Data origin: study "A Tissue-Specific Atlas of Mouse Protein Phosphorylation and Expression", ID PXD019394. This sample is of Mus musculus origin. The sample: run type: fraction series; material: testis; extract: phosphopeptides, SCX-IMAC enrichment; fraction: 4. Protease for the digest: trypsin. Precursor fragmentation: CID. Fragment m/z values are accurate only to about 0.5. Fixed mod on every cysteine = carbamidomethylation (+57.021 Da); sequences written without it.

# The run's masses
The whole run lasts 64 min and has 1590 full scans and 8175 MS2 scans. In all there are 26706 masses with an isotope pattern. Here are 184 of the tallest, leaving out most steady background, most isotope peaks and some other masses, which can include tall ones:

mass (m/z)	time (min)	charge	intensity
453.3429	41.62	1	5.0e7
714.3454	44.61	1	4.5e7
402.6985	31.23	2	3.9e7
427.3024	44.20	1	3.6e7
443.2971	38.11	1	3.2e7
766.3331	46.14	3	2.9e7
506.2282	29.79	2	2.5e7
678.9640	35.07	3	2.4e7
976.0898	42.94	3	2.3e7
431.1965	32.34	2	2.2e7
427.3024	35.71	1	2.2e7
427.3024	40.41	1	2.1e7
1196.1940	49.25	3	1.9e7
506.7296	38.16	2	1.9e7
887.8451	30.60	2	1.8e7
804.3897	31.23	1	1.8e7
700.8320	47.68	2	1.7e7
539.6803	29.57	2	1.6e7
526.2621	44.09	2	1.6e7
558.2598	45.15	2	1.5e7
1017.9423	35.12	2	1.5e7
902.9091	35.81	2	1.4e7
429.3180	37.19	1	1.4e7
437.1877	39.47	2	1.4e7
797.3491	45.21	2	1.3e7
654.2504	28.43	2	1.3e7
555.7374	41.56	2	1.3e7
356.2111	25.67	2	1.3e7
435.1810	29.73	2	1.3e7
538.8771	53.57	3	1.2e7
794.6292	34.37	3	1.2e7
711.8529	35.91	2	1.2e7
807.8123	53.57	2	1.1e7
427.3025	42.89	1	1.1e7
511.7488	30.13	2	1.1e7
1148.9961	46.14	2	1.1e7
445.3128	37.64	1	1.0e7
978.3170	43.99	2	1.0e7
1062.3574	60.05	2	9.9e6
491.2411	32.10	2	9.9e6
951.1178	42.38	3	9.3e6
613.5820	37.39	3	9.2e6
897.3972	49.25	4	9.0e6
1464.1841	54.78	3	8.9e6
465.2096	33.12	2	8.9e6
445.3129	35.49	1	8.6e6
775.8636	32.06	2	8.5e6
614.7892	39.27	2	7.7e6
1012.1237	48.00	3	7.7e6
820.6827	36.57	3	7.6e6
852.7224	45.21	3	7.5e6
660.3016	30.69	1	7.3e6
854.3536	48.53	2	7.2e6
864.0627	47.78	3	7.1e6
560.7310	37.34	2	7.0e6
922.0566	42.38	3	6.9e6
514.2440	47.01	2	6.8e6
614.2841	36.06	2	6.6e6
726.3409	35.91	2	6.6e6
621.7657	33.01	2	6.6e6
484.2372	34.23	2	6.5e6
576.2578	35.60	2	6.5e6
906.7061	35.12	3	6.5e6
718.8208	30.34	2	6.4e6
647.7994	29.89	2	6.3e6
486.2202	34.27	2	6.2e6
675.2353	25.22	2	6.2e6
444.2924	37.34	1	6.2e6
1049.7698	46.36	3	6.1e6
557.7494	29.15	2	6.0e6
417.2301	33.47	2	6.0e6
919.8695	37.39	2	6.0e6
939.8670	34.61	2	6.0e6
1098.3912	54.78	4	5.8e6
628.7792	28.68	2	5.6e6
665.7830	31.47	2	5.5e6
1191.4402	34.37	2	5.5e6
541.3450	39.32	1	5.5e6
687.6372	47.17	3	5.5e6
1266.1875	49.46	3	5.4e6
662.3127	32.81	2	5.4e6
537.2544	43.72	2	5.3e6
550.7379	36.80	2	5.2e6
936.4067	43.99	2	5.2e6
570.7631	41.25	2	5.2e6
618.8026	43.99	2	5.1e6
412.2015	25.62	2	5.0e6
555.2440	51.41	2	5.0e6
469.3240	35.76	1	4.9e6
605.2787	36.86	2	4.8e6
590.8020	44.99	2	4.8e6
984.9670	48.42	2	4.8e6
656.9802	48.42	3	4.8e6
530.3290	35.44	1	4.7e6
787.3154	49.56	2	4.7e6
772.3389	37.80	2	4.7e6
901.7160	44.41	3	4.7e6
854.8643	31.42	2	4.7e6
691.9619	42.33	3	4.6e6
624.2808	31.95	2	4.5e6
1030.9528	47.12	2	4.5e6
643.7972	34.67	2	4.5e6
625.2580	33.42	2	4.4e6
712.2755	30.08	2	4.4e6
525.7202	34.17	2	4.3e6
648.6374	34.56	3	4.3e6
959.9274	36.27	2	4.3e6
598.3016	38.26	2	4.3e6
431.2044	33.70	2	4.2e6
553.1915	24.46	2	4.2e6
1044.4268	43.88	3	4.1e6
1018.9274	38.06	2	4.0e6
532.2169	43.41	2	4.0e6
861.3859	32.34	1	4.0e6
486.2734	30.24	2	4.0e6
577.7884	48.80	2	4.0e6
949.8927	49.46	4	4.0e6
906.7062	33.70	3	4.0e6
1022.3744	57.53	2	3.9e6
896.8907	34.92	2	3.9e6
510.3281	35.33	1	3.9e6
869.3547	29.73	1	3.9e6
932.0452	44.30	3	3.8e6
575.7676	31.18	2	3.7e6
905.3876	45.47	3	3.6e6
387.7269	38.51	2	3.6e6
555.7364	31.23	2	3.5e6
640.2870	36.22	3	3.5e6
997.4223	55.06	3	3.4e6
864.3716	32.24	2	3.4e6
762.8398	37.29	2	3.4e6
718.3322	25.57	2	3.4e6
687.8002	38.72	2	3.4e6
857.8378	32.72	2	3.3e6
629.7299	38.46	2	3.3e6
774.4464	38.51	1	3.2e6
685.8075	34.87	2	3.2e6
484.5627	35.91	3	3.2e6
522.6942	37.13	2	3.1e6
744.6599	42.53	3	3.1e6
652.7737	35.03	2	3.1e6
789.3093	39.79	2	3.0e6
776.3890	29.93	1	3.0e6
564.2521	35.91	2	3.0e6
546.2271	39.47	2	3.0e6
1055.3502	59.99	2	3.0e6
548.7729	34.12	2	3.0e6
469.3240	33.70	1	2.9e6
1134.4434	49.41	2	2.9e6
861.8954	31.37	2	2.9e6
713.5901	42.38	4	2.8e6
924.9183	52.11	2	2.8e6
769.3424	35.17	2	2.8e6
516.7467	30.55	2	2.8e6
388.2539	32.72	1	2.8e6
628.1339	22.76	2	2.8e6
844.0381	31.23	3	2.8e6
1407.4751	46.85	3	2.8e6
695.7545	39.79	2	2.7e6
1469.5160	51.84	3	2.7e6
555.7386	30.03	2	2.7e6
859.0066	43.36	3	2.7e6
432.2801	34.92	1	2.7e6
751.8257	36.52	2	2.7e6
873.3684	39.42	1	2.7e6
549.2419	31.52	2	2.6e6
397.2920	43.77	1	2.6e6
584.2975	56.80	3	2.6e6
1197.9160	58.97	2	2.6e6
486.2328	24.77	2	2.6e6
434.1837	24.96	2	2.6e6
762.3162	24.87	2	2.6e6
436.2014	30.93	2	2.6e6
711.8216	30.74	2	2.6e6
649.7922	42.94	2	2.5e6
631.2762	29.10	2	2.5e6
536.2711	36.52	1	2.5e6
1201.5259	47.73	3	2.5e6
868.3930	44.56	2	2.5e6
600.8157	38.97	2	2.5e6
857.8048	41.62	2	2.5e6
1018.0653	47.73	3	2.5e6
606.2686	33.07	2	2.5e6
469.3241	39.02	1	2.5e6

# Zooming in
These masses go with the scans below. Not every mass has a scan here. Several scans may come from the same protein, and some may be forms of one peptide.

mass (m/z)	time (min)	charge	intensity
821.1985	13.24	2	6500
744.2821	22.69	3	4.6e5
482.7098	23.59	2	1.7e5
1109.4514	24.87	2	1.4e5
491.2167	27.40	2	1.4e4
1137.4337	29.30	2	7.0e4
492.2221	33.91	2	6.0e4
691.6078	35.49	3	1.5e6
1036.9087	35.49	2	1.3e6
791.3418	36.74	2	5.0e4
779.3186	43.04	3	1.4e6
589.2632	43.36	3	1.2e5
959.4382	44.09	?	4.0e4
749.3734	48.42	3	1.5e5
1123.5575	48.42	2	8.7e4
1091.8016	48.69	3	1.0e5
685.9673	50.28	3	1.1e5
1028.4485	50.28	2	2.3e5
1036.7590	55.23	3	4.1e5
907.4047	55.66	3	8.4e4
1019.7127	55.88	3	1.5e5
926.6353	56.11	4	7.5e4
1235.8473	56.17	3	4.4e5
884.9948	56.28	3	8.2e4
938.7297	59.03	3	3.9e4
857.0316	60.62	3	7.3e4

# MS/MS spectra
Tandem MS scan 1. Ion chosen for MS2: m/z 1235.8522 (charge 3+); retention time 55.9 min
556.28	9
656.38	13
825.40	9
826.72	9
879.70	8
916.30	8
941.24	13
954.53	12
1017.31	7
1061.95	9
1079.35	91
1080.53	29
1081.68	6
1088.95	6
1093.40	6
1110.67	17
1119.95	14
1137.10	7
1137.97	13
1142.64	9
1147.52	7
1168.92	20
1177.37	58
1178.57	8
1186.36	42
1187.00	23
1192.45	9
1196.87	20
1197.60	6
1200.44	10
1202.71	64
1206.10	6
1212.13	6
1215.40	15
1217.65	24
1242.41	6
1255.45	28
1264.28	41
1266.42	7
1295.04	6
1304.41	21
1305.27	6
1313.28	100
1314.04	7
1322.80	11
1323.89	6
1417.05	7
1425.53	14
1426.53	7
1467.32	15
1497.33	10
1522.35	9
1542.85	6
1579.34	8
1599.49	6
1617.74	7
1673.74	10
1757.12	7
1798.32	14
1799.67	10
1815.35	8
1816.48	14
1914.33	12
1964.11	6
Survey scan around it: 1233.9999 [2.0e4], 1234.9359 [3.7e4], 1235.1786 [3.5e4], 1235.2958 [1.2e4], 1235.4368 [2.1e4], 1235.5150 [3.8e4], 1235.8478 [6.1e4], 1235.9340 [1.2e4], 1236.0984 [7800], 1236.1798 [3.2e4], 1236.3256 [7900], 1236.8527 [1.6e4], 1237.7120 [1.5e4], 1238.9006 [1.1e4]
Matched peaks: 556.28 b9^2+; 656.38 y6; 879.70 y17^2+; 1017.31 y19^2+; 1079.35 y10; 1080.53 y10 iso1; 1093.40 b9-18; 1110.67 y21^2+; 1142.64 b20-98^2+; 1186.36 b21-98^2+; 1202.71 precursor-98^3+; 1264.28 b23-98^2+; 1313.28 b23^2+; 1425.53 b25^2+; 1798.32 b15
Candidate: S(ph)AFKLDS(ph)DSDEEDAQFFSMASGVPQTPAPEPSR picked at isotope +2 [30%]; or S(ph)AFKLDSDS(ph)DEEDAQFFSMASGVPQTPAPEPSR picked at isotope +2 [25%]; or SAFKLDS(ph)DS(ph)DEEDAQFFSMASGVPQTPAPEPSR picked at isotope +2 [20%]; or S(ph)AFKLDSDSDEEDAQFFS(ph)MASGVPQTPAPEPSR picked at isotope +2 [10%]

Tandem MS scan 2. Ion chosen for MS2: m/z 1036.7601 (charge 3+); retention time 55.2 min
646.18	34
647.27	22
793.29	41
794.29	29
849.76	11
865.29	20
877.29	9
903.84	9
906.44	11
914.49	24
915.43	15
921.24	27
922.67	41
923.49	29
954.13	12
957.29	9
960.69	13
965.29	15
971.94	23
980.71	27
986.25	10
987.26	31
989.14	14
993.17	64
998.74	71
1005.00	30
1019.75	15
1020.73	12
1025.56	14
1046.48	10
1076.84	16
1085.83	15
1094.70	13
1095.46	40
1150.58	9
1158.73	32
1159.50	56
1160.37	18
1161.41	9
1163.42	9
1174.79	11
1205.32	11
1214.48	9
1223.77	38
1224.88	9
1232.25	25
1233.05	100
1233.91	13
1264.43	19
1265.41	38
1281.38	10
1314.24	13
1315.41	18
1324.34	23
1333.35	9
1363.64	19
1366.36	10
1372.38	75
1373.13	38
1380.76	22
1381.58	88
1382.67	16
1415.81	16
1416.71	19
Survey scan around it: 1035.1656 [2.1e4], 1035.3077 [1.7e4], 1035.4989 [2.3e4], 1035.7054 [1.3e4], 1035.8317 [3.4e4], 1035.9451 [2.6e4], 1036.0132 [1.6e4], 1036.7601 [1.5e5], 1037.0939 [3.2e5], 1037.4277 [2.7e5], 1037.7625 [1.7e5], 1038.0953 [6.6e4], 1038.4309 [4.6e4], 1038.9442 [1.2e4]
Matched peaks: 646.18 y6; 793.29 y7; 921.24 y8; 922.67 b16^2+; 987.26 y17^2+; 998.74 y26^3+; 1094.70 b19^2+; 1158.73 b20^2+; 1163.42 y10; 1205.32 b11-98; 1223.77 y22^2+; 1264.43 y11; 1281.38 y23^2+; 1324.34 b23^2+; 1380.76 b24^2+
Candidate: DTYS(ph)DRSGSSS(ph)PDSEITELKFPSISQD [15%]; or DTYSDRSGS(ph)SS(ph)PDSEITELKFPSISQD [10%]; or DT(ph)YSDRSGSSS(ph)PDSEITELKFPSISQD [10%]; or DTYSDRSGSS(ph)S(ph)PDSEITELKFPSISQD [10%]

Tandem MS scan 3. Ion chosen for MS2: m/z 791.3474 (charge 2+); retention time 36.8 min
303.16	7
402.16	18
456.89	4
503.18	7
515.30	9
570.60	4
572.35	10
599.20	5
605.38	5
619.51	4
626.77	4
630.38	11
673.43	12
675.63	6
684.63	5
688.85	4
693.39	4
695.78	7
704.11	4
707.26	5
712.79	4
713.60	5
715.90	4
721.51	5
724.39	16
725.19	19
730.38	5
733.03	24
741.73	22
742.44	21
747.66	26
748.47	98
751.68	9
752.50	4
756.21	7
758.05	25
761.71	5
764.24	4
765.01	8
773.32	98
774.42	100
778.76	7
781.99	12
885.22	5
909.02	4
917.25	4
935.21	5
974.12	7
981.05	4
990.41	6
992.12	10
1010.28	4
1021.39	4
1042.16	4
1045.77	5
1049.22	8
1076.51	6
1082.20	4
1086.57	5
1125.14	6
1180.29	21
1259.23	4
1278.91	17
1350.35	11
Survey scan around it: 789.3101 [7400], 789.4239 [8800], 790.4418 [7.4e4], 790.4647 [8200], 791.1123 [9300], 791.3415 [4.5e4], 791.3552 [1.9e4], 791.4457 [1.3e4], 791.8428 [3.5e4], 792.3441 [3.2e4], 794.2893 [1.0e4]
Matched peaks: 303.16 y2; 402.16 y3; 515.30 y4; 572.35 y5; 673.43 y6; 742.44 precursor-98^2+; 774.42 y7; 990.41 y9; 1010.28 b9; 1180.29 b11
Candidate: (pyro)-QPS(ph)DTSETTGLVQR [50%]; or (pyro)-QPSDT(ph)SETTGLVQR [30%]; or (pyro)-QPSDTS(ph)ETTGLVQR [5%]

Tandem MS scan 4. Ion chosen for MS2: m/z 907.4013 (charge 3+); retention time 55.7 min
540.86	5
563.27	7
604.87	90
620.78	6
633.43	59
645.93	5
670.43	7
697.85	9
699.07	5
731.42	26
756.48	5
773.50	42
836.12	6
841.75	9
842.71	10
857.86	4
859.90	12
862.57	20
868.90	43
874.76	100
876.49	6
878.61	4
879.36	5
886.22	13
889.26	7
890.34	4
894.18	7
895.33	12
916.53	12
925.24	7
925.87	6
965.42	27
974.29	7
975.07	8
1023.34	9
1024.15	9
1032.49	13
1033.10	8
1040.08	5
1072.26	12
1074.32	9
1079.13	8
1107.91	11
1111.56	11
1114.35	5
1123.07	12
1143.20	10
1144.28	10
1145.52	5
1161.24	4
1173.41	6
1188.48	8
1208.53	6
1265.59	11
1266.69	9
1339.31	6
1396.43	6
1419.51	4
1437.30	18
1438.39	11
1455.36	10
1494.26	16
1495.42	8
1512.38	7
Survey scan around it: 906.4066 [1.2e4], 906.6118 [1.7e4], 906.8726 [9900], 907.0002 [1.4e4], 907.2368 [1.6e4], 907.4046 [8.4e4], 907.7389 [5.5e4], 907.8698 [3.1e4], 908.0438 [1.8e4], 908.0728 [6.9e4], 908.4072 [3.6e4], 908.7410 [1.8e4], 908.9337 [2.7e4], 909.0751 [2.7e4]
Matched peaks: 563.27 y5; 604.87 y11^2+; 633.43 y12^2+; 731.42 y14^2+; 773.50 y7; 868.90 b17-98^2+; 874.76 precursor-98^3+; 925.24 b18-98^2+; 965.42 b18-18^2+; 975.07 y19-18^2+; 1023.34 b19^2+ or y20-18^2+; 1032.49 y20^2+; 1074.32 b10-18; 1111.56 y10; 1123.07 y21^2+; 1161.24 b11-98; 1173.41 b22^2+; 1188.48 y22^2+; 1265.59 y12; 1266.69 y12 iso1; 1339.31 b12-17; 1455.36 b13; 1512.38 b14
Candidate: ESQMT(ph)PSHGGS(ph)PVGPPQLPIMGSLR [40%]; or ESQMTPS(ph)HGGS(ph)PVGPPQLPIMGSLR [30%]; or ESQMT(ph)PS(ph)HGGSPVGPPQLPIMGSLR [25%]

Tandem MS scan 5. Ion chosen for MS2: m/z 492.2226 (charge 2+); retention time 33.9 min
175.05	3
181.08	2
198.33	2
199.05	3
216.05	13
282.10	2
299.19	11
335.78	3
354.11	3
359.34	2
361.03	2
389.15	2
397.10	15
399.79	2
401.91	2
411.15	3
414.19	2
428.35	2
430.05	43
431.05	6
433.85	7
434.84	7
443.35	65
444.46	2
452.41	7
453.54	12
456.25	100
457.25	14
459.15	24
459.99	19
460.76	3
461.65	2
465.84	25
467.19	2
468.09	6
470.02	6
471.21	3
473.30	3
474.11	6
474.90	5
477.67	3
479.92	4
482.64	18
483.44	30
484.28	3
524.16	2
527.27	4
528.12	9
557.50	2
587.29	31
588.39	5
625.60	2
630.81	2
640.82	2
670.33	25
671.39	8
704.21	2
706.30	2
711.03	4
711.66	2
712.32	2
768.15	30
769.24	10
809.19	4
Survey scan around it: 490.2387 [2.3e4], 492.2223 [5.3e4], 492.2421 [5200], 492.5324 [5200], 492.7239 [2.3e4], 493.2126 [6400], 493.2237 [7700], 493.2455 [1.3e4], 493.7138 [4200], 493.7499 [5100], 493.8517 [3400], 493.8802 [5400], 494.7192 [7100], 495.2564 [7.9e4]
Matched peaks: 175.05 y1; 199.05 b2-17; 216.05 b2; 299.19 b3-98; 359.34 y3; 397.10 b3; 430.05 b4-98; 431.05 b4-98 iso1; 443.35 precursor-98^2+; 456.25 y4; 457.25 y4 iso1; 483.44 precursor-18^2+; 527.27 b5-98; 528.12 b4; 587.29 y5; 588.39 y5 iso1; 670.33 y6-98; 671.39 y6-98 iso1
Candidate: SQT(ph)MPALR [90%]

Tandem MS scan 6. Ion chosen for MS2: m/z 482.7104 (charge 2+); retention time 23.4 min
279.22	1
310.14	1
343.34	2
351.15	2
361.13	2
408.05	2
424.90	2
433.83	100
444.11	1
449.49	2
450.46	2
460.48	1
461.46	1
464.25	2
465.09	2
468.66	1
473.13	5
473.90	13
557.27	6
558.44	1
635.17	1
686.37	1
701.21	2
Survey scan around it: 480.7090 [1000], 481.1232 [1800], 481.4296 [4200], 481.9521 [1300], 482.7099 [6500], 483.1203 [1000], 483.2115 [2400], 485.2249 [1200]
Matched peaks: 310.14 b3-98; 433.83 precursor-98^2+; 473.90 precursor-18^2+; 557.27 y5; 558.44 y5 iso1
Candidate: T(ph)PEPVEGR [99%]

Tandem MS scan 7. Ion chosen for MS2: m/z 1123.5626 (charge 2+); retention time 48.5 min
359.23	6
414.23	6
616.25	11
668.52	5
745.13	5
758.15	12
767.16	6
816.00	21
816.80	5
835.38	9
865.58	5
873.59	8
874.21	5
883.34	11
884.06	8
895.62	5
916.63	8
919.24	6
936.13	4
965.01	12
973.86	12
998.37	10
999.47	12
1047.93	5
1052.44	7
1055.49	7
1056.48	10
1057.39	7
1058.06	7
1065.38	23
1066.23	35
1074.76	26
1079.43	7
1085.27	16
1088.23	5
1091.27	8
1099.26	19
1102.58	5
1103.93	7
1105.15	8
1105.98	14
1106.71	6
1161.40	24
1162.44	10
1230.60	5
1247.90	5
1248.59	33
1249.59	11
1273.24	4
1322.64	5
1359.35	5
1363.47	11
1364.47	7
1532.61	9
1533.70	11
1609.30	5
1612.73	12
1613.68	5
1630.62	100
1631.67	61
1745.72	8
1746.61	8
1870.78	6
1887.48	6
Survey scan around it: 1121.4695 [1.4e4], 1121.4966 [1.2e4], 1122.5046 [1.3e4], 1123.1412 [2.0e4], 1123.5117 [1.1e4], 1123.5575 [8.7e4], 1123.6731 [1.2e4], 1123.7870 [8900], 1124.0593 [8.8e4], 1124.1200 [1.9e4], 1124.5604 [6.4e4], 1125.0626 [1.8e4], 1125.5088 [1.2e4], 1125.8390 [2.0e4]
Matched peaks: 359.23 y3; 414.23 b4; 616.25 b6; 668.52 y6; 816.00 y15^2+; 835.38 y7; 873.59 y16^2+; 883.34 b9; 919.24 y8-17; 973.86 y18^2+ or y19-98^2+; 998.37 b10; 1066.23 y20^2+; 1074.76 precursor-98^2+; 1085.27 b11; 1161.40 y10; 1162.44 y10 iso1; 1230.60 y11-18; 1248.59 y11; 1249.59 y11 iso1; 1363.47 y12; 1364.47 y12 iso1; 1532.61 y15-98; 1533.70 y14; 1612.73 y15-18; 1630.62 y15; 1631.67 y15 iso1; 1745.72 y16; 1746.61 y16 iso1; 1870.78 b18-17
Candidate: NSVLSDPGLDSPQTS(ph)PVILAR [85%]

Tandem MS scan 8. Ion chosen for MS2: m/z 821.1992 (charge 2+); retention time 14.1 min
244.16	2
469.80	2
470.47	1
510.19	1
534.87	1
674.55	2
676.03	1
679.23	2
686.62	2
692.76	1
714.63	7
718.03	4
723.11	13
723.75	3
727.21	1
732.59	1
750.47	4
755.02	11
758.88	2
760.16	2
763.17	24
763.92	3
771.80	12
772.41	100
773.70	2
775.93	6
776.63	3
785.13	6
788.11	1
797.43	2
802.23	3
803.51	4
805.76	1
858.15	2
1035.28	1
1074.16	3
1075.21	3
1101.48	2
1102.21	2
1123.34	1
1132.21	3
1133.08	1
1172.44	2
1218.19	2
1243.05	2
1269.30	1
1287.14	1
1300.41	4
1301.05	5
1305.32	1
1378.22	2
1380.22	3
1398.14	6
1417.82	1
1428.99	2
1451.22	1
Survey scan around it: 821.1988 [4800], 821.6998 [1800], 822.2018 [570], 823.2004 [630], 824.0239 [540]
Matched peaks: nothing assigned
Candidate: unknown

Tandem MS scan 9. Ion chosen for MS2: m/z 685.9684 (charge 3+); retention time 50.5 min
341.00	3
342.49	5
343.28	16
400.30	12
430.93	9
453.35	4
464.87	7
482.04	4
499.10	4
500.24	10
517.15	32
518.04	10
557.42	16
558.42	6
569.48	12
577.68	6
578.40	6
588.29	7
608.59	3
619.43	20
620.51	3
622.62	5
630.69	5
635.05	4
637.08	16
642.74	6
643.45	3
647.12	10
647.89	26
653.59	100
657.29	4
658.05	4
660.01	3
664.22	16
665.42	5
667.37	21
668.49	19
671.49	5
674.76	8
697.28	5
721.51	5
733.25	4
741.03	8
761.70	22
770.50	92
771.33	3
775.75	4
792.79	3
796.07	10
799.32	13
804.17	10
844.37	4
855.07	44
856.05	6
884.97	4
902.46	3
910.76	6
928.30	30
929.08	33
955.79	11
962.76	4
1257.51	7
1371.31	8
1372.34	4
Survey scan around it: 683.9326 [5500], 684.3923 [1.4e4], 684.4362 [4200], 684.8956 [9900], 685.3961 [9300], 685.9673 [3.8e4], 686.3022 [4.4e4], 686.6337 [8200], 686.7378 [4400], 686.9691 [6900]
Matched peaks: 343.28 y6^2+; 400.30 y7^2+; 499.10 b5-18; 500.24 b9^2+; 517.15 b5; 518.04 b5 iso1; 577.68 y10^2+; 588.29 y5; 619.43 y11-98^2+; 637.08 b12-98^2+; 647.12 b6-17; 647.89 y12-98^2+; 653.59 precursor-98^3+; 664.22 b6; 667.37 y6-18; 761.70 y13-17^2+ or y13-18^2+; 770.50 y13^2+; 799.32 y7; 804.17 b8-98; 902.46 b8; 928.30 y8; 955.79 b17^2+; 962.76 y17^2+; 1257.51 b11; 1371.31 b12; 1372.34 b12 iso1
Candidate: MASNIFGT(ph)PEENPPSWAK [99%]

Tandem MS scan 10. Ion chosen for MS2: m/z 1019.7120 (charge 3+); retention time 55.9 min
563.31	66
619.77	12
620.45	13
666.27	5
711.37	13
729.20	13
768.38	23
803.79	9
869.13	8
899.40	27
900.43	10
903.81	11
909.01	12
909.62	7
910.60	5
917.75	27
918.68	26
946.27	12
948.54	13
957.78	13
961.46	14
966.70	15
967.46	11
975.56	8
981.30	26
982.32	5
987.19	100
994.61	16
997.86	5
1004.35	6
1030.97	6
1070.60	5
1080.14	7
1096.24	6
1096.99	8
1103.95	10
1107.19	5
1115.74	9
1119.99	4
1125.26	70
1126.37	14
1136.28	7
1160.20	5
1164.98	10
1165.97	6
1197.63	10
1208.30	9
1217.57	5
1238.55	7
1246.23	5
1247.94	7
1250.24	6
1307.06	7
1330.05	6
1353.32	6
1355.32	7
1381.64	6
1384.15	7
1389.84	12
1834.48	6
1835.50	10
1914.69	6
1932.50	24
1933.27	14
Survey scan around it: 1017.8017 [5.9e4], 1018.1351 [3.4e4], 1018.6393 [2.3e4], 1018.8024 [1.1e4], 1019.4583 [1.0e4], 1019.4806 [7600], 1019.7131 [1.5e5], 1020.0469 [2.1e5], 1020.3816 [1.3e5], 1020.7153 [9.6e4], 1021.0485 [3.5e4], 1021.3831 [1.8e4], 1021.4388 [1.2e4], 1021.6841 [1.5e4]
Matched peaks: 563.31 y11^2+; 619.77 y12^2+; 711.37 y7; 729.20 b6; 768.38 y8; 803.79 b13-98^2+; 899.40 y9; 900.43 y9 iso1; 917.75 b15-98^2+; 957.78 b15-18^2+; 966.70 b16-98^2+ or b15^2+; 987.19 precursor-98^3+; 1030.97 b17-98^2+; 1080.14 b17^2+; 1096.24 b18-98^2+; 1125.26 y11; 1126.37 y11 iso1; 1136.28 b18-18^2+; 1164.98 y20^2+ or b19-18^2+; 1217.57 b20^2+; 1238.55 y12; 1355.32 b23^2+; 1914.69 b15-18; 1932.50 b15
Candidate: GSEEYYS(ph)FHES(ph)DLDLPEMGSGSMSSR [85%]

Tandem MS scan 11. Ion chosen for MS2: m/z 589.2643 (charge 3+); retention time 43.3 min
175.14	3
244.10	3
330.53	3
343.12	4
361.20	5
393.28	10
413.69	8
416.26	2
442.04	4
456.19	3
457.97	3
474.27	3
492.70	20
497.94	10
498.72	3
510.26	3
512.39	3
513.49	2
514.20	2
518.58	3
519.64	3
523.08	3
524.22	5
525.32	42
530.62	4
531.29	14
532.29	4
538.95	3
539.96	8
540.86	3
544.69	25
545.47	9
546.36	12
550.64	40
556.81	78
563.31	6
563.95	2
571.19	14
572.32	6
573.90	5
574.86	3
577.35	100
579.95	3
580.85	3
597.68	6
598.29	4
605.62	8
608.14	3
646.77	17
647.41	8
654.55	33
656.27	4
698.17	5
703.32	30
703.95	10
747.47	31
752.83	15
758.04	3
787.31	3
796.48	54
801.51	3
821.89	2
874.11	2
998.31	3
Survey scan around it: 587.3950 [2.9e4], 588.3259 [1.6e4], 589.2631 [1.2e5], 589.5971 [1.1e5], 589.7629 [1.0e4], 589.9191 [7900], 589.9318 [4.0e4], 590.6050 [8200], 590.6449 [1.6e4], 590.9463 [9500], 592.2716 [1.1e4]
Matched peaks: 244.10 b3-18; 361.20 b4; 393.28 b8-98^2+ or y8-98^2+; 416.26 y4; 457.97 y9-98^2+; 474.27 b5; 497.94 y9-18^2+; 531.29 y14^3+; 556.81 precursor-98^3+; 646.77 y11^2+; 654.55 y12-98^2+; 656.27 b7-98; 703.32 y12^2+; 747.47 b15-98^2+ or y14-98^2+; 752.83 y13^2+; 796.48 y14^2+ or b15^2+
Candidate: SSSVLS(ph)LEGS(ph)DKGLAR [99%]

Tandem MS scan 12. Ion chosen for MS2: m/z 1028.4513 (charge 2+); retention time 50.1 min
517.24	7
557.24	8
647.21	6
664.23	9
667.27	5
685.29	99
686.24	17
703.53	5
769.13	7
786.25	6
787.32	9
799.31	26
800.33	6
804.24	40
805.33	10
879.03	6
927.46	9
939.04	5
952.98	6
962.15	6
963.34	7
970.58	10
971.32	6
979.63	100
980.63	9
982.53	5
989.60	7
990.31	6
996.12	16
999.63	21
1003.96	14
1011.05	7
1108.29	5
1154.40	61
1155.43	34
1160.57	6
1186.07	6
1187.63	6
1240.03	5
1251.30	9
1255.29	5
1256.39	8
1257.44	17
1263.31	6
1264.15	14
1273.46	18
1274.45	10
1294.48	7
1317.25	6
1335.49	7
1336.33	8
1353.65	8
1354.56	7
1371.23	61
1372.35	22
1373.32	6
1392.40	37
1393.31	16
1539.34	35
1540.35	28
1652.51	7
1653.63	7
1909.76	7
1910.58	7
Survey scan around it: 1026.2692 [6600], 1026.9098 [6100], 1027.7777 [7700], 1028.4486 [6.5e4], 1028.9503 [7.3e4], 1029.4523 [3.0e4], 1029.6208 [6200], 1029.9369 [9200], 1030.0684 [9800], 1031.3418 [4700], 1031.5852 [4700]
Same neutral mass as scan 9, at another charge and at about the same time. Recurring here: scan 9's b5, b6, b11, b12 and y7.
Matched peaks: 517.24 b5; 647.21 b6-17; 664.23 b6; 667.27 y6-18; 685.29 y6; 686.24 y6 iso1; 799.31 y7; 800.33 y7 iso1; 804.24 b8-98; 805.33 b8-98 iso1; 927.46 y16^2+; 971.32 a9; 979.63 precursor-98^2+; 1154.40 y10; 1155.43 y10 iso1; 1257.44 b11; 1273.46 b12-98; 1274.45 b12-98 iso1; 1294.48 y12-98; 1335.49 y11; 1371.23 b12; 1372.35 b12 iso1; 1392.40 y12; 1393.31 y12 iso1; 1539.34 y13; 1540.35 y13 iso1; 1909.76 b17; 1910.58 b17 iso1
Candidate: MASNIFGT(ph)PEENPPSWAK [99%]

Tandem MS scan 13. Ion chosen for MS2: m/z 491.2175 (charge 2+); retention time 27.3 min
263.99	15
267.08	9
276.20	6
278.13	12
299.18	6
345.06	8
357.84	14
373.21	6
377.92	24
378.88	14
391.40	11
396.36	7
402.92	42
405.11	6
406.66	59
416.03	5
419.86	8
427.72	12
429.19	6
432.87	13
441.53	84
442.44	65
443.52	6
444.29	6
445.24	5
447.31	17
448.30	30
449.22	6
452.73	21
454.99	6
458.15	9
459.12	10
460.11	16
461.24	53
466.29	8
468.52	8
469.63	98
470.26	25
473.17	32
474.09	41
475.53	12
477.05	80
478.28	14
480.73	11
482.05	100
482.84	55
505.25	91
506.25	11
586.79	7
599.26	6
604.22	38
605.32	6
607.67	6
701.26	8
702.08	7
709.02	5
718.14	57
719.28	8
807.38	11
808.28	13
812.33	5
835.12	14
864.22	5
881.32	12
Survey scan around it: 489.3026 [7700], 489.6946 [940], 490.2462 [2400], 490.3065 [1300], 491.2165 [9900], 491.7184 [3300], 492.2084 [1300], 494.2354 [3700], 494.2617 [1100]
Matched peaks: 263.99 b2; 276.20 y2; 377.92 b3; 441.53 y7^2+; 459.12 b4-18; 460.11 b4-17; 477.05 b4; 482.05 precursor-18^2+; 505.25 y4; 506.25 y4 iso1; 604.22 y5; 605.32 y5 iso1; 701.26 y6-17; 718.14 y6; 719.28 y6 iso1; 835.12 b7; 864.22 y7-17; 881.32 y7
Candidate: (carb)-GYNVNDEK [80%]

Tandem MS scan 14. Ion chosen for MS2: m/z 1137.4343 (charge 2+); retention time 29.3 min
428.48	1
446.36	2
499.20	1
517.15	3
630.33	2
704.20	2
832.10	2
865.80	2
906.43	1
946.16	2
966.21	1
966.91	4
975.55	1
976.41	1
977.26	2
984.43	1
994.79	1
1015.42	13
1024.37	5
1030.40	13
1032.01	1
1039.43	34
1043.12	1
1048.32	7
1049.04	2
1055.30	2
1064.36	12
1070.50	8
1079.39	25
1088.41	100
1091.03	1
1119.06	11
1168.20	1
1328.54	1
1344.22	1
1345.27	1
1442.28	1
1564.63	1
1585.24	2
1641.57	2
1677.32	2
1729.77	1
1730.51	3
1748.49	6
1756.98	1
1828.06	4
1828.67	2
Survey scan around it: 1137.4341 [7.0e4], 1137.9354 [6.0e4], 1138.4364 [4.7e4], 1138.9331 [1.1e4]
Matched peaks: 446.36 y4; 517.15 y5; 630.33 y6; 704.20 b6-98; 977.26 b9-98; 1015.42 b19-98^2+; 1064.36 b19^2+; 1088.41 precursor-98^2+; 1730.51 b16-98; 1828.67 b16
Candidate: (pyro)-QRGS(ph)ET(ph)GSETHESDLAPSDK [50%]; or (pyro)-QRGS(ph)ETGS(ph)ETHESDLAPSDK [35%]; or (pyro)-QRGSET(ph)GS(ph)ETHESDLAPSDK [15%]

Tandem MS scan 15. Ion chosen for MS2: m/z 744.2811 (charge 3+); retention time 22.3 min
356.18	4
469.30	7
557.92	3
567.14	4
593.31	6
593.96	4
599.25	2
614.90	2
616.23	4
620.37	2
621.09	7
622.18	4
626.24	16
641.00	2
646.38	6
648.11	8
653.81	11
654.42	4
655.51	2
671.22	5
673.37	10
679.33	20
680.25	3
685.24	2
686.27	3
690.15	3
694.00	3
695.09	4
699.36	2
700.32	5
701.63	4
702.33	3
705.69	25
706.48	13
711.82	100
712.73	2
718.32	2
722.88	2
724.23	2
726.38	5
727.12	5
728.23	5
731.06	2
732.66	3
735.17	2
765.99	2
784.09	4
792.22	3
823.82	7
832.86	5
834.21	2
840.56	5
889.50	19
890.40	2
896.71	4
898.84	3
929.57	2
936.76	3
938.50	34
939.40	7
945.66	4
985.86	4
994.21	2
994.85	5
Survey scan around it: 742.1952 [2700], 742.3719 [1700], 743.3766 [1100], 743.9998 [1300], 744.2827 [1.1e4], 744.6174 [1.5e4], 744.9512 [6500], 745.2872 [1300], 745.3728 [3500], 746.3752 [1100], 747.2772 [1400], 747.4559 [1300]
Matched peaks: nothing assigned
Candidate: not identified

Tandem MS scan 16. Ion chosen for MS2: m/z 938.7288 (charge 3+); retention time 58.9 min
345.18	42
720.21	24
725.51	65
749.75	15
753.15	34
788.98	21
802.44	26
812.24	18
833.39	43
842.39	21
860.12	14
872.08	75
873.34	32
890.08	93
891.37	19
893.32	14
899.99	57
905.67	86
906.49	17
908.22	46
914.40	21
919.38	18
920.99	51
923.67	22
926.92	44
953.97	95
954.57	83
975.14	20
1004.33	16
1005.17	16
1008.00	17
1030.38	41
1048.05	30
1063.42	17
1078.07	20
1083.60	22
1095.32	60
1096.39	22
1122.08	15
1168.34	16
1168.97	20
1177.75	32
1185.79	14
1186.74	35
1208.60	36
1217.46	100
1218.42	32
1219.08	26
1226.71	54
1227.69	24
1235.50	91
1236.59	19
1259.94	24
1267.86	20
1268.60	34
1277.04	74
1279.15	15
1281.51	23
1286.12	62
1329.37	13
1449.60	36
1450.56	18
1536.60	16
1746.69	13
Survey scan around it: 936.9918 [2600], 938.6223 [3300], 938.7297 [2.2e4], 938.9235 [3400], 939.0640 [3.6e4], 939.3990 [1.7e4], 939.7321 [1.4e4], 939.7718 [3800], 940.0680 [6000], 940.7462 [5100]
Matched peaks: 345.18 y3; 720.21 b6; 725.51 y13^2+; 812.24 y15^2+; 833.39 y7; 860.12 b16^2+; 908.22 b8; 953.97 y17^2+; 1004.33 y18^2+; 1005.17 b9; 1008.00 b19-98^2+; 1048.05 y19^2+; 1083.60 y20^2+; 1095.32 y9; 1096.39 y9 iso1; 1185.79 b21^2+; 1186.74 b22-98^2+; 1235.50 b22^2+; 1277.04 b23-18^2+; 1281.51 y11; 1286.12 b23^2+; 1329.37 y24^2+; 1449.60 y13; 1450.56 y13 iso1; 1536.60 y14
Candidate: RAS(ph)S(ph)SASTPWSSPASVDFMEEVTPK [45%]; or RAS(ph)SS(ph)ASTPWSSPASVDFMEEVTPK [25%]; or RASS(ph)S(ph)ASTPWSSPASVDFMEEVTPK [25%]

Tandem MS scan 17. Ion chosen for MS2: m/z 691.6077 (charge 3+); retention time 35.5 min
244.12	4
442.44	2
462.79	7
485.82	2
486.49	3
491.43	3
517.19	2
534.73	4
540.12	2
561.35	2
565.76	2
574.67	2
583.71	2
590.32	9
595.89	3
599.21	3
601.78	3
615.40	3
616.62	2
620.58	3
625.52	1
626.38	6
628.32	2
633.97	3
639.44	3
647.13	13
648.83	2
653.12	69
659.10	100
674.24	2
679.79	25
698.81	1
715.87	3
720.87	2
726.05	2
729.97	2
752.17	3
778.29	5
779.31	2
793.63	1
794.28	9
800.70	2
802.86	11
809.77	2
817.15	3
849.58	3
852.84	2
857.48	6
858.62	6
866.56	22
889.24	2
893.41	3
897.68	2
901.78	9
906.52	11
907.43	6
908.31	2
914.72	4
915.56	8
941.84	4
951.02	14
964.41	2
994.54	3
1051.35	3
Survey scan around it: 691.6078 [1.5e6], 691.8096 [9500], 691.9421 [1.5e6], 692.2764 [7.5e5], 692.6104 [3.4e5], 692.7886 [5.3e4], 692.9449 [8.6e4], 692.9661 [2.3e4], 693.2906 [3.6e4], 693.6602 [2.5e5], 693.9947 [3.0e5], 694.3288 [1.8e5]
Matched peaks: 244.12 y2; 462.79 b8-98^2+; 491.43 b9-98^2+; 534.73 b10-98^2+; 599.21 b11-98^2+; 615.40 y5; 628.32 b6-98; 659.10 precursor-98^3+; 674.24 y11^2+; 778.29 y6; 779.31 y6 iso1; 794.28 b13^2+; 802.86 y13^2+; 809.77 b14-98^2+; 866.56 b15-98^2+; 893.41 b7; 901.78 y15-98^2+; 906.52 b15-18^2+; 915.56 b15^2+; 951.02 y15^2+; 994.54 y8
Candidate: TAS(ph)ETRS(ph)EGSEYEEIPK [85%]; or TASET(ph)RS(ph)EGSEYEEIPK [10%]

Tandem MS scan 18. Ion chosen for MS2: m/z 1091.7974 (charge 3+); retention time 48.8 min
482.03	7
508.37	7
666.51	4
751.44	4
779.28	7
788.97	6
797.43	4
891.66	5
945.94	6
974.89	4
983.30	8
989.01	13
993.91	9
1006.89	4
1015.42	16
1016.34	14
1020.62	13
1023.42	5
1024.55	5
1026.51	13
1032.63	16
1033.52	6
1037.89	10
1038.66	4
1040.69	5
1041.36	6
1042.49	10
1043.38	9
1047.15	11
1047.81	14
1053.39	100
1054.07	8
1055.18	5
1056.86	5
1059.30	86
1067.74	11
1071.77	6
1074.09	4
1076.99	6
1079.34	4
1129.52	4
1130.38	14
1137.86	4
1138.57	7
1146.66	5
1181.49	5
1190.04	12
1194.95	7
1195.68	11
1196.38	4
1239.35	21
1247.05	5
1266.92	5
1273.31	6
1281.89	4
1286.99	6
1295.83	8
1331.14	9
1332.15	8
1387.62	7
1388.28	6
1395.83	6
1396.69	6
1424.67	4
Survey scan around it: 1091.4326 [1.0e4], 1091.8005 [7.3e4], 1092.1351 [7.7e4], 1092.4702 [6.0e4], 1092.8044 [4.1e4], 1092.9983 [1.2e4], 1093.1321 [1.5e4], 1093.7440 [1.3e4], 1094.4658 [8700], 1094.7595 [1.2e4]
Matched peaks: 751.44 y6; 945.94 y16^2+; 989.01 y18-98^2+; 1015.42 y8; 1032.63 y19-98^2+; 1037.89 y18^2+; 1059.30 precursor-98^3+; 1130.38 b22^2+; 1137.86 y20^2+; 1146.66 y21-98^2+; 1190.04 y22-98^2+; 1195.68 y21^2+; 1239.35 y22^2+; 1331.14 y24^2+; 1387.62 y25^2+
Candidate: EVGDVIALSDISPSGAADHS(ph)QEPS(ph)PVGS(ph)RR [70%]; or EVGDVIALSDISPS(ph)GAADHSQEPS(ph)PVGS(ph)RR [10%]

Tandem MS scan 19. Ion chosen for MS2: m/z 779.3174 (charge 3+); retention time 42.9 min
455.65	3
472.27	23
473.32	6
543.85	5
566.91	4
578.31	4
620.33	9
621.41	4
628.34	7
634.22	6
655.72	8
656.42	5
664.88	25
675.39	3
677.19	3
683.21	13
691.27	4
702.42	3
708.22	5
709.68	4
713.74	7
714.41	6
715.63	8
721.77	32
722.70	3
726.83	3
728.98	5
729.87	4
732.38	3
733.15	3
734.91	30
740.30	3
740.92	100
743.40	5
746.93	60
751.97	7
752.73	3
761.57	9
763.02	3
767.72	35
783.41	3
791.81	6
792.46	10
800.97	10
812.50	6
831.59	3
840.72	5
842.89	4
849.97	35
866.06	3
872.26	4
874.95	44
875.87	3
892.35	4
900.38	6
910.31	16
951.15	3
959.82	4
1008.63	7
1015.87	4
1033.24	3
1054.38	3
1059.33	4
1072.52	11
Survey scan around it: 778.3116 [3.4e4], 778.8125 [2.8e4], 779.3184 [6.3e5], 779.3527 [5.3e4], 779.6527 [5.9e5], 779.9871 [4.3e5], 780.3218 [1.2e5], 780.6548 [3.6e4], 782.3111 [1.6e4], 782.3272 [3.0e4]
Matched peaks: 472.27 y4; 473.32 y4 iso1; 620.33 b5-18; 621.41 b5-18 iso1; 628.34 y6-98; 664.88 b12-98^2+; 721.77 y19^3+; 746.93 precursor-98^3+; 792.46 y14-18^2+; 849.97 y15^2+; 872.26 b7; 910.31 y8; 1072.52 b19-18^2+
Candidate: (ac)-MFDTTPHSGRSS(ph)PSSS(ph)PSLR [45%]; or (ac)-MFDTTPHS(ph)GRSSPSSS(ph)PSLR [20%]; or (ac)-MFDTTPHSGRS(ph)SPSSS(ph)PSLR [15%]; or (ac)-MFDTTPHSGRSS(ph)PSS(ph)SPSLR [5%]

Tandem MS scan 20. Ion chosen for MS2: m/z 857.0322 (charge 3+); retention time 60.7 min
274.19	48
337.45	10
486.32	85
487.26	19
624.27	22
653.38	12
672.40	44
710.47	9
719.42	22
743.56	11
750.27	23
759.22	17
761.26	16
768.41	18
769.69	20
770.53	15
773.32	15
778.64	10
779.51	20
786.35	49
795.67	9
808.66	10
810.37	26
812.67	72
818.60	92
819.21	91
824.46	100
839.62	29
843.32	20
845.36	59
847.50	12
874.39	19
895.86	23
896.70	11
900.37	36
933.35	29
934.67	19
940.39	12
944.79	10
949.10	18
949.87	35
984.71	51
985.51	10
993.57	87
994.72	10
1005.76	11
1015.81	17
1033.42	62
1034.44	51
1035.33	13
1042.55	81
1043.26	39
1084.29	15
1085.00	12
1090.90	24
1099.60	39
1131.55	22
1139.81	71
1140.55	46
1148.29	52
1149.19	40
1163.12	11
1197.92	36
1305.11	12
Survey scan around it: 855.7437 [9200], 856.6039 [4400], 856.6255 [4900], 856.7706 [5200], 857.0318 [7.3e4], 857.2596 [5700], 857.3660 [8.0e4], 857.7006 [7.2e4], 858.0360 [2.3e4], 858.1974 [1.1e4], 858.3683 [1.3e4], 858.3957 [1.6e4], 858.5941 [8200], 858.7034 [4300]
Matched peaks: 274.19 y2; 486.32 y4; 487.26 y4 iso1; 653.38 b11^2+; 672.40 y5; 719.42 b13-98^2+; 759.22 b13-18^2+; 761.26 b7-18; 768.41 b13^2+ or y6-18; 779.51 b7; 786.35 y6; 812.67 y13^2+; 818.60 b14^2+; 824.46 precursor-98^3+; 843.32 b15-98^2+; 895.86 y14^2+; 900.37 b16-98^2+; 933.35 y7; 940.39 b16-18^2+; 949.87 b16^2+; 993.57 b17-98^2+; 1033.42 b17-18^2+; 1042.55 b17^2+; 1043.26 b9; 1084.29 y17^2+; 1090.90 b18^2+; 1099.60 b19-98^2+; 1148.29 b19^2+; 1197.92 b20^2+ or y19^2+
Candidate: SSARS(ph)PLS(ph)PFDTETFNWPDVR [75%]; or SS(ph)ARSPLS(ph)PFDTETFNWPDVR [10%]; or S(ph)SARSPLS(ph)PFDTETFNWPDVR [5%]

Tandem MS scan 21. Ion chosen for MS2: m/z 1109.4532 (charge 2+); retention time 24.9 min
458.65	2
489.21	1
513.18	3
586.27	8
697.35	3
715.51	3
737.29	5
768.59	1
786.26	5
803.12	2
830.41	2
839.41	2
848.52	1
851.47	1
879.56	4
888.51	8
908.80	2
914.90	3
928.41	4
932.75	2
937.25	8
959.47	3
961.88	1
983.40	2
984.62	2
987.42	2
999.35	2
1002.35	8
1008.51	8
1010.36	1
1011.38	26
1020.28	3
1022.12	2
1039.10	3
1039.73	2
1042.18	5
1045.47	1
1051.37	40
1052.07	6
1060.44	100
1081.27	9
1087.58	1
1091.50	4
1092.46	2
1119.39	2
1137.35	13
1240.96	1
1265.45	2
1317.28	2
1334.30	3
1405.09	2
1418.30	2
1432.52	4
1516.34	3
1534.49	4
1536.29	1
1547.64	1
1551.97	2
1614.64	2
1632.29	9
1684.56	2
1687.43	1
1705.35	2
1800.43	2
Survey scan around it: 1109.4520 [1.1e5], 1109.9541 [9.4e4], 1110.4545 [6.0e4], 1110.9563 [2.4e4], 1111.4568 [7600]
Matched peaks: 489.21 y5; 513.18 b6; 586.27 y6; 697.35 y7-18; 715.51 y7; 888.51 y18-98^2+; 928.41 y18-18^2+; 937.25 y18^2+; 959.47 y20-98^2+; 983.40 b11-98; 1008.51 y20^2+; 1060.44 precursor-98^2+; 1081.27 b11; 1137.35 y11; 1534.49 b16-98; 1614.64 b16-18; 1632.29 b16
Candidate: SDAAPAASDS(ph)KPSS(ph)AEPAPSSK [35%]; or SDAAPAASDS(ph)KPS(ph)SAEPAPSSK [30%]; or SDAAPAAS(ph)DSKPSS(ph)AEPAPSSK [20%]; or SDAAPAAS(ph)DSKPS(ph)SAEPAPSSK [10%]

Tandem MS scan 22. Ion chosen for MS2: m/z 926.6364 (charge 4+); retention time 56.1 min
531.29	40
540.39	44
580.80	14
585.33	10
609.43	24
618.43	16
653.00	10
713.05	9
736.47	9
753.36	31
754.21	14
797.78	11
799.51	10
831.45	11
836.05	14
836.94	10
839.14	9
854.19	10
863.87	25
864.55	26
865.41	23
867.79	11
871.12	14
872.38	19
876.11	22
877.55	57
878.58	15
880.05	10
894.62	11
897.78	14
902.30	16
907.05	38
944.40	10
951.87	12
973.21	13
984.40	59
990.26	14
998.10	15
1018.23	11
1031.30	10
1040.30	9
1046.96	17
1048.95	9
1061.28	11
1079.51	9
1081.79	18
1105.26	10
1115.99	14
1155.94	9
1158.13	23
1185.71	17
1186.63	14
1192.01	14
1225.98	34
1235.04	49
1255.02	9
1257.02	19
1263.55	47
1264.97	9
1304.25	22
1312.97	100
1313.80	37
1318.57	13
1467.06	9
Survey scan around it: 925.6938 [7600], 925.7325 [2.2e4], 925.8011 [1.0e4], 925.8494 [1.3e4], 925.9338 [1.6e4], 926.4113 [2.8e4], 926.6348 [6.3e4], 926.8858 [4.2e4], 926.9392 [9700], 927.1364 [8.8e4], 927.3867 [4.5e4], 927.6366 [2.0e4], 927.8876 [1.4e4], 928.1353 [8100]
Matched peaks: 540.39 y10^2+; 585.33 y5; 618.43 y12^2+; 753.36 y7; 754.21 y7 iso1; 836.05 b14^2+; 880.05 y17^2+; 902.30 precursor-98^4+; 944.40 b8; 973.21 b16^2+; 998.10 b17-98^2+; 1046.96 b17^2+; 1079.51 y10; 1155.94 b19^2+; 1225.98 b21-18^2+; 1235.04 b21^2+; 1263.55 b22^2+; 1312.97 b23^2+
Candidate: SAFKLDS(ph)DS(ph)DEEDAQFFSMASGVPQTPAPEPSR [35%]; or S(ph)AFKLDSDS(ph)DEEDAQFFSMASGVPQTPAPEPSR [25%]; or S(ph)AFKLDS(ph)DSDEEDAQFFSMASGVPQTPAPEPSR [15%]

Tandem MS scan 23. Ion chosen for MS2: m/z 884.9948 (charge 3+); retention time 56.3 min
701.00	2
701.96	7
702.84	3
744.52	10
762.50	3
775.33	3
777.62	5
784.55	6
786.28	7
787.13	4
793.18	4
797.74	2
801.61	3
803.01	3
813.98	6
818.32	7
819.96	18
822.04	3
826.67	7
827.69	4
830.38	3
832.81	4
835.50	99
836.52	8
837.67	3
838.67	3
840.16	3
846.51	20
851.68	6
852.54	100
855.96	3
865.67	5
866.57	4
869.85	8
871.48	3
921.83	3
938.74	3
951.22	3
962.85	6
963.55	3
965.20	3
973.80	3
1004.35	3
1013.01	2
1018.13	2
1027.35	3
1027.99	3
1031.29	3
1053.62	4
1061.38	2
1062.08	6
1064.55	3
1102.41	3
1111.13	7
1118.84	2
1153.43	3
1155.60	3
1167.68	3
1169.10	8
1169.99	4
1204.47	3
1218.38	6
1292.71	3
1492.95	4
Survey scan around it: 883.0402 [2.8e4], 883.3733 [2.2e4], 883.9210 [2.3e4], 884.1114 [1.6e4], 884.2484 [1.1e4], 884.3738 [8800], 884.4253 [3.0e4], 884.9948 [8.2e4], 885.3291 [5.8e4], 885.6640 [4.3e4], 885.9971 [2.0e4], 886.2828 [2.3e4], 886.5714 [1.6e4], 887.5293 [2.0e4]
Matched peaks: 701.96 b13-98^2+; 775.33 b14-98^2+; 786.28 b7; 787.13 b7 iso1; 819.96 y13^2+; 832.81 b15-98^2+; 852.54 precursor-98^3+; 869.85 y14^2+; 973.80 b17-98^2+; 1153.43 y9; 1169.10 b20-98^2+
Candidate: FGDIS(ph)EGEVDHSFFDS(ph)DFEDAK [95%]

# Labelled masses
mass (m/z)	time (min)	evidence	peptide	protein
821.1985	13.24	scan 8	unassigned	-
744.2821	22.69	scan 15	unassigned	-
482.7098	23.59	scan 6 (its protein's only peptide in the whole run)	T(ph)PEPVEGR	Rsph3a (or a close relative) (rests on one peptide)
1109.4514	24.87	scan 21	SDAAPAASDS(ph)KPSS(ph)AEPAPSSK (site uncertain)	Basp1
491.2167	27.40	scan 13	(carb)-GYNVNDEK (uncertain)	Basp1, if the peptide is right
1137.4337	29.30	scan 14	(pyro)-QRGS(ph)ET(ph)GSETHESDLAPSDK (site uncertain)	Prrc2a
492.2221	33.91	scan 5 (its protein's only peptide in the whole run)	SQT(ph)MPALR	Dock11 (rests on one peptide)
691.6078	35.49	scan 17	TAS(ph)ETRS(ph)EGSEYEEIPK (site uncertain)	Prrc2a
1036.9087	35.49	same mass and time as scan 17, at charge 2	TAS(ph)ETRS(ph)EGSEYEEIPK (site uncertain)	Prrc2a
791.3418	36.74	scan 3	(pyro)-QPS(ph)DTSETTGLVQR (site uncertain)	Arhgef11
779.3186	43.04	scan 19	(ac)-MFDTTPHSGRSS(ph)PSSS(ph)PSLR (site uncertain)	Gramd1a
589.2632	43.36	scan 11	SSSVLS(ph)LEGS(ph)DKGLAR	Plekhg3
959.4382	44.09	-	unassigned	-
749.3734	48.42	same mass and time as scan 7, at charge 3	NSVLSDPGLDSPQTS(ph)PVILAR	Arhgef11
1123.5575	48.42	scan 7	NSVLSDPGLDSPQTS(ph)PVILAR	Arhgef11
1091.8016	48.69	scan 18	EVGDVIALSDISPSGAADHS(ph)QEPS(ph)PVGS(ph)RR (site uncertain)	Gramd1a
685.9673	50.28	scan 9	MASNIFGT(ph)PEENPPSWAK	Jpt1
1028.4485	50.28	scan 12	MASNIFGT(ph)PEENPPSWAK	Jpt1
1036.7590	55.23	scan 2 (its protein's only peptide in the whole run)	DTYS(ph)DRSGSSS(ph)PDSEITELKFPSISQD (only a guess)	Ctps1, if the peptide is right (rests on one peptide)
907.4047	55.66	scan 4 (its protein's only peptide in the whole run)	ESQMT(ph)PSHGGS(ph)PVGPPQLPIMGSLR (site uncertain)	Brpf1 (rests on one peptide)
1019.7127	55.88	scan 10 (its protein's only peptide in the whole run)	GSEEYYS(ph)FHES(ph)DLDLPEMGSGSMSSR	Kdf1 (or a close relative) (rests on one peptide)
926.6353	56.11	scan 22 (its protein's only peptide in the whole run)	SAFKLDS(ph)DS(ph)DEEDAQFFSMASGVPQTPAPEPSR (only a guess)	Atg2a, if the peptide is right (rests on one peptide)
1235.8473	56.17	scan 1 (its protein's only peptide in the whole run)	S(ph)AFKLDS(ph)DSDEEDAQFFSMASGVPQTPAPEPSR picked at isotope +2 (only a guess)	Atg2a, if the peptide is right (rests on one peptide)
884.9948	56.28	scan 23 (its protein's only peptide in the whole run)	FGDIS(ph)EGEVDHSFFDS(ph)DFEDAK	Cfap97 (rests on one peptide)
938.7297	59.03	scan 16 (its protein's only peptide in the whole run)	RAS(ph)S(ph)SASTPWSSPASVDFMEEVTPK (site uncertain)	Dnmt3b (rests on one peptide)
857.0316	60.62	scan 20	SSARS(ph)PLS(ph)PFDTETFNWPDVR (site uncertain)	Plekhg3

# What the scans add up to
- Scans 3 and 7: 2 peptides of Rho guanine nucleotide exchange factor 11 (Arhgef11, Q68FM7). These scans cover residues 33-46 and 281-301 of its 1552 residues.
- Scans 11 and 20: 2 peptides of Pleckstrin homology domain-containing family G member 3 (Plekhg3, Q4VAC9). These scans cover residues 757-772 and 1151-1171 of its 1341 residues.
- Scans 14 and 17: 2 peptides of Protein PRRC2A (Prrc2a, Q7TSC1). These scans cover residues 1081-1097 and 1101-1120 of its 2158 residues.
- Scans 18 and 19: 2 peptides of Protein Aster-A (Gramd1a, Q8VEF1). These scans cover residues 1-20 and 246-275 of its 722 residues.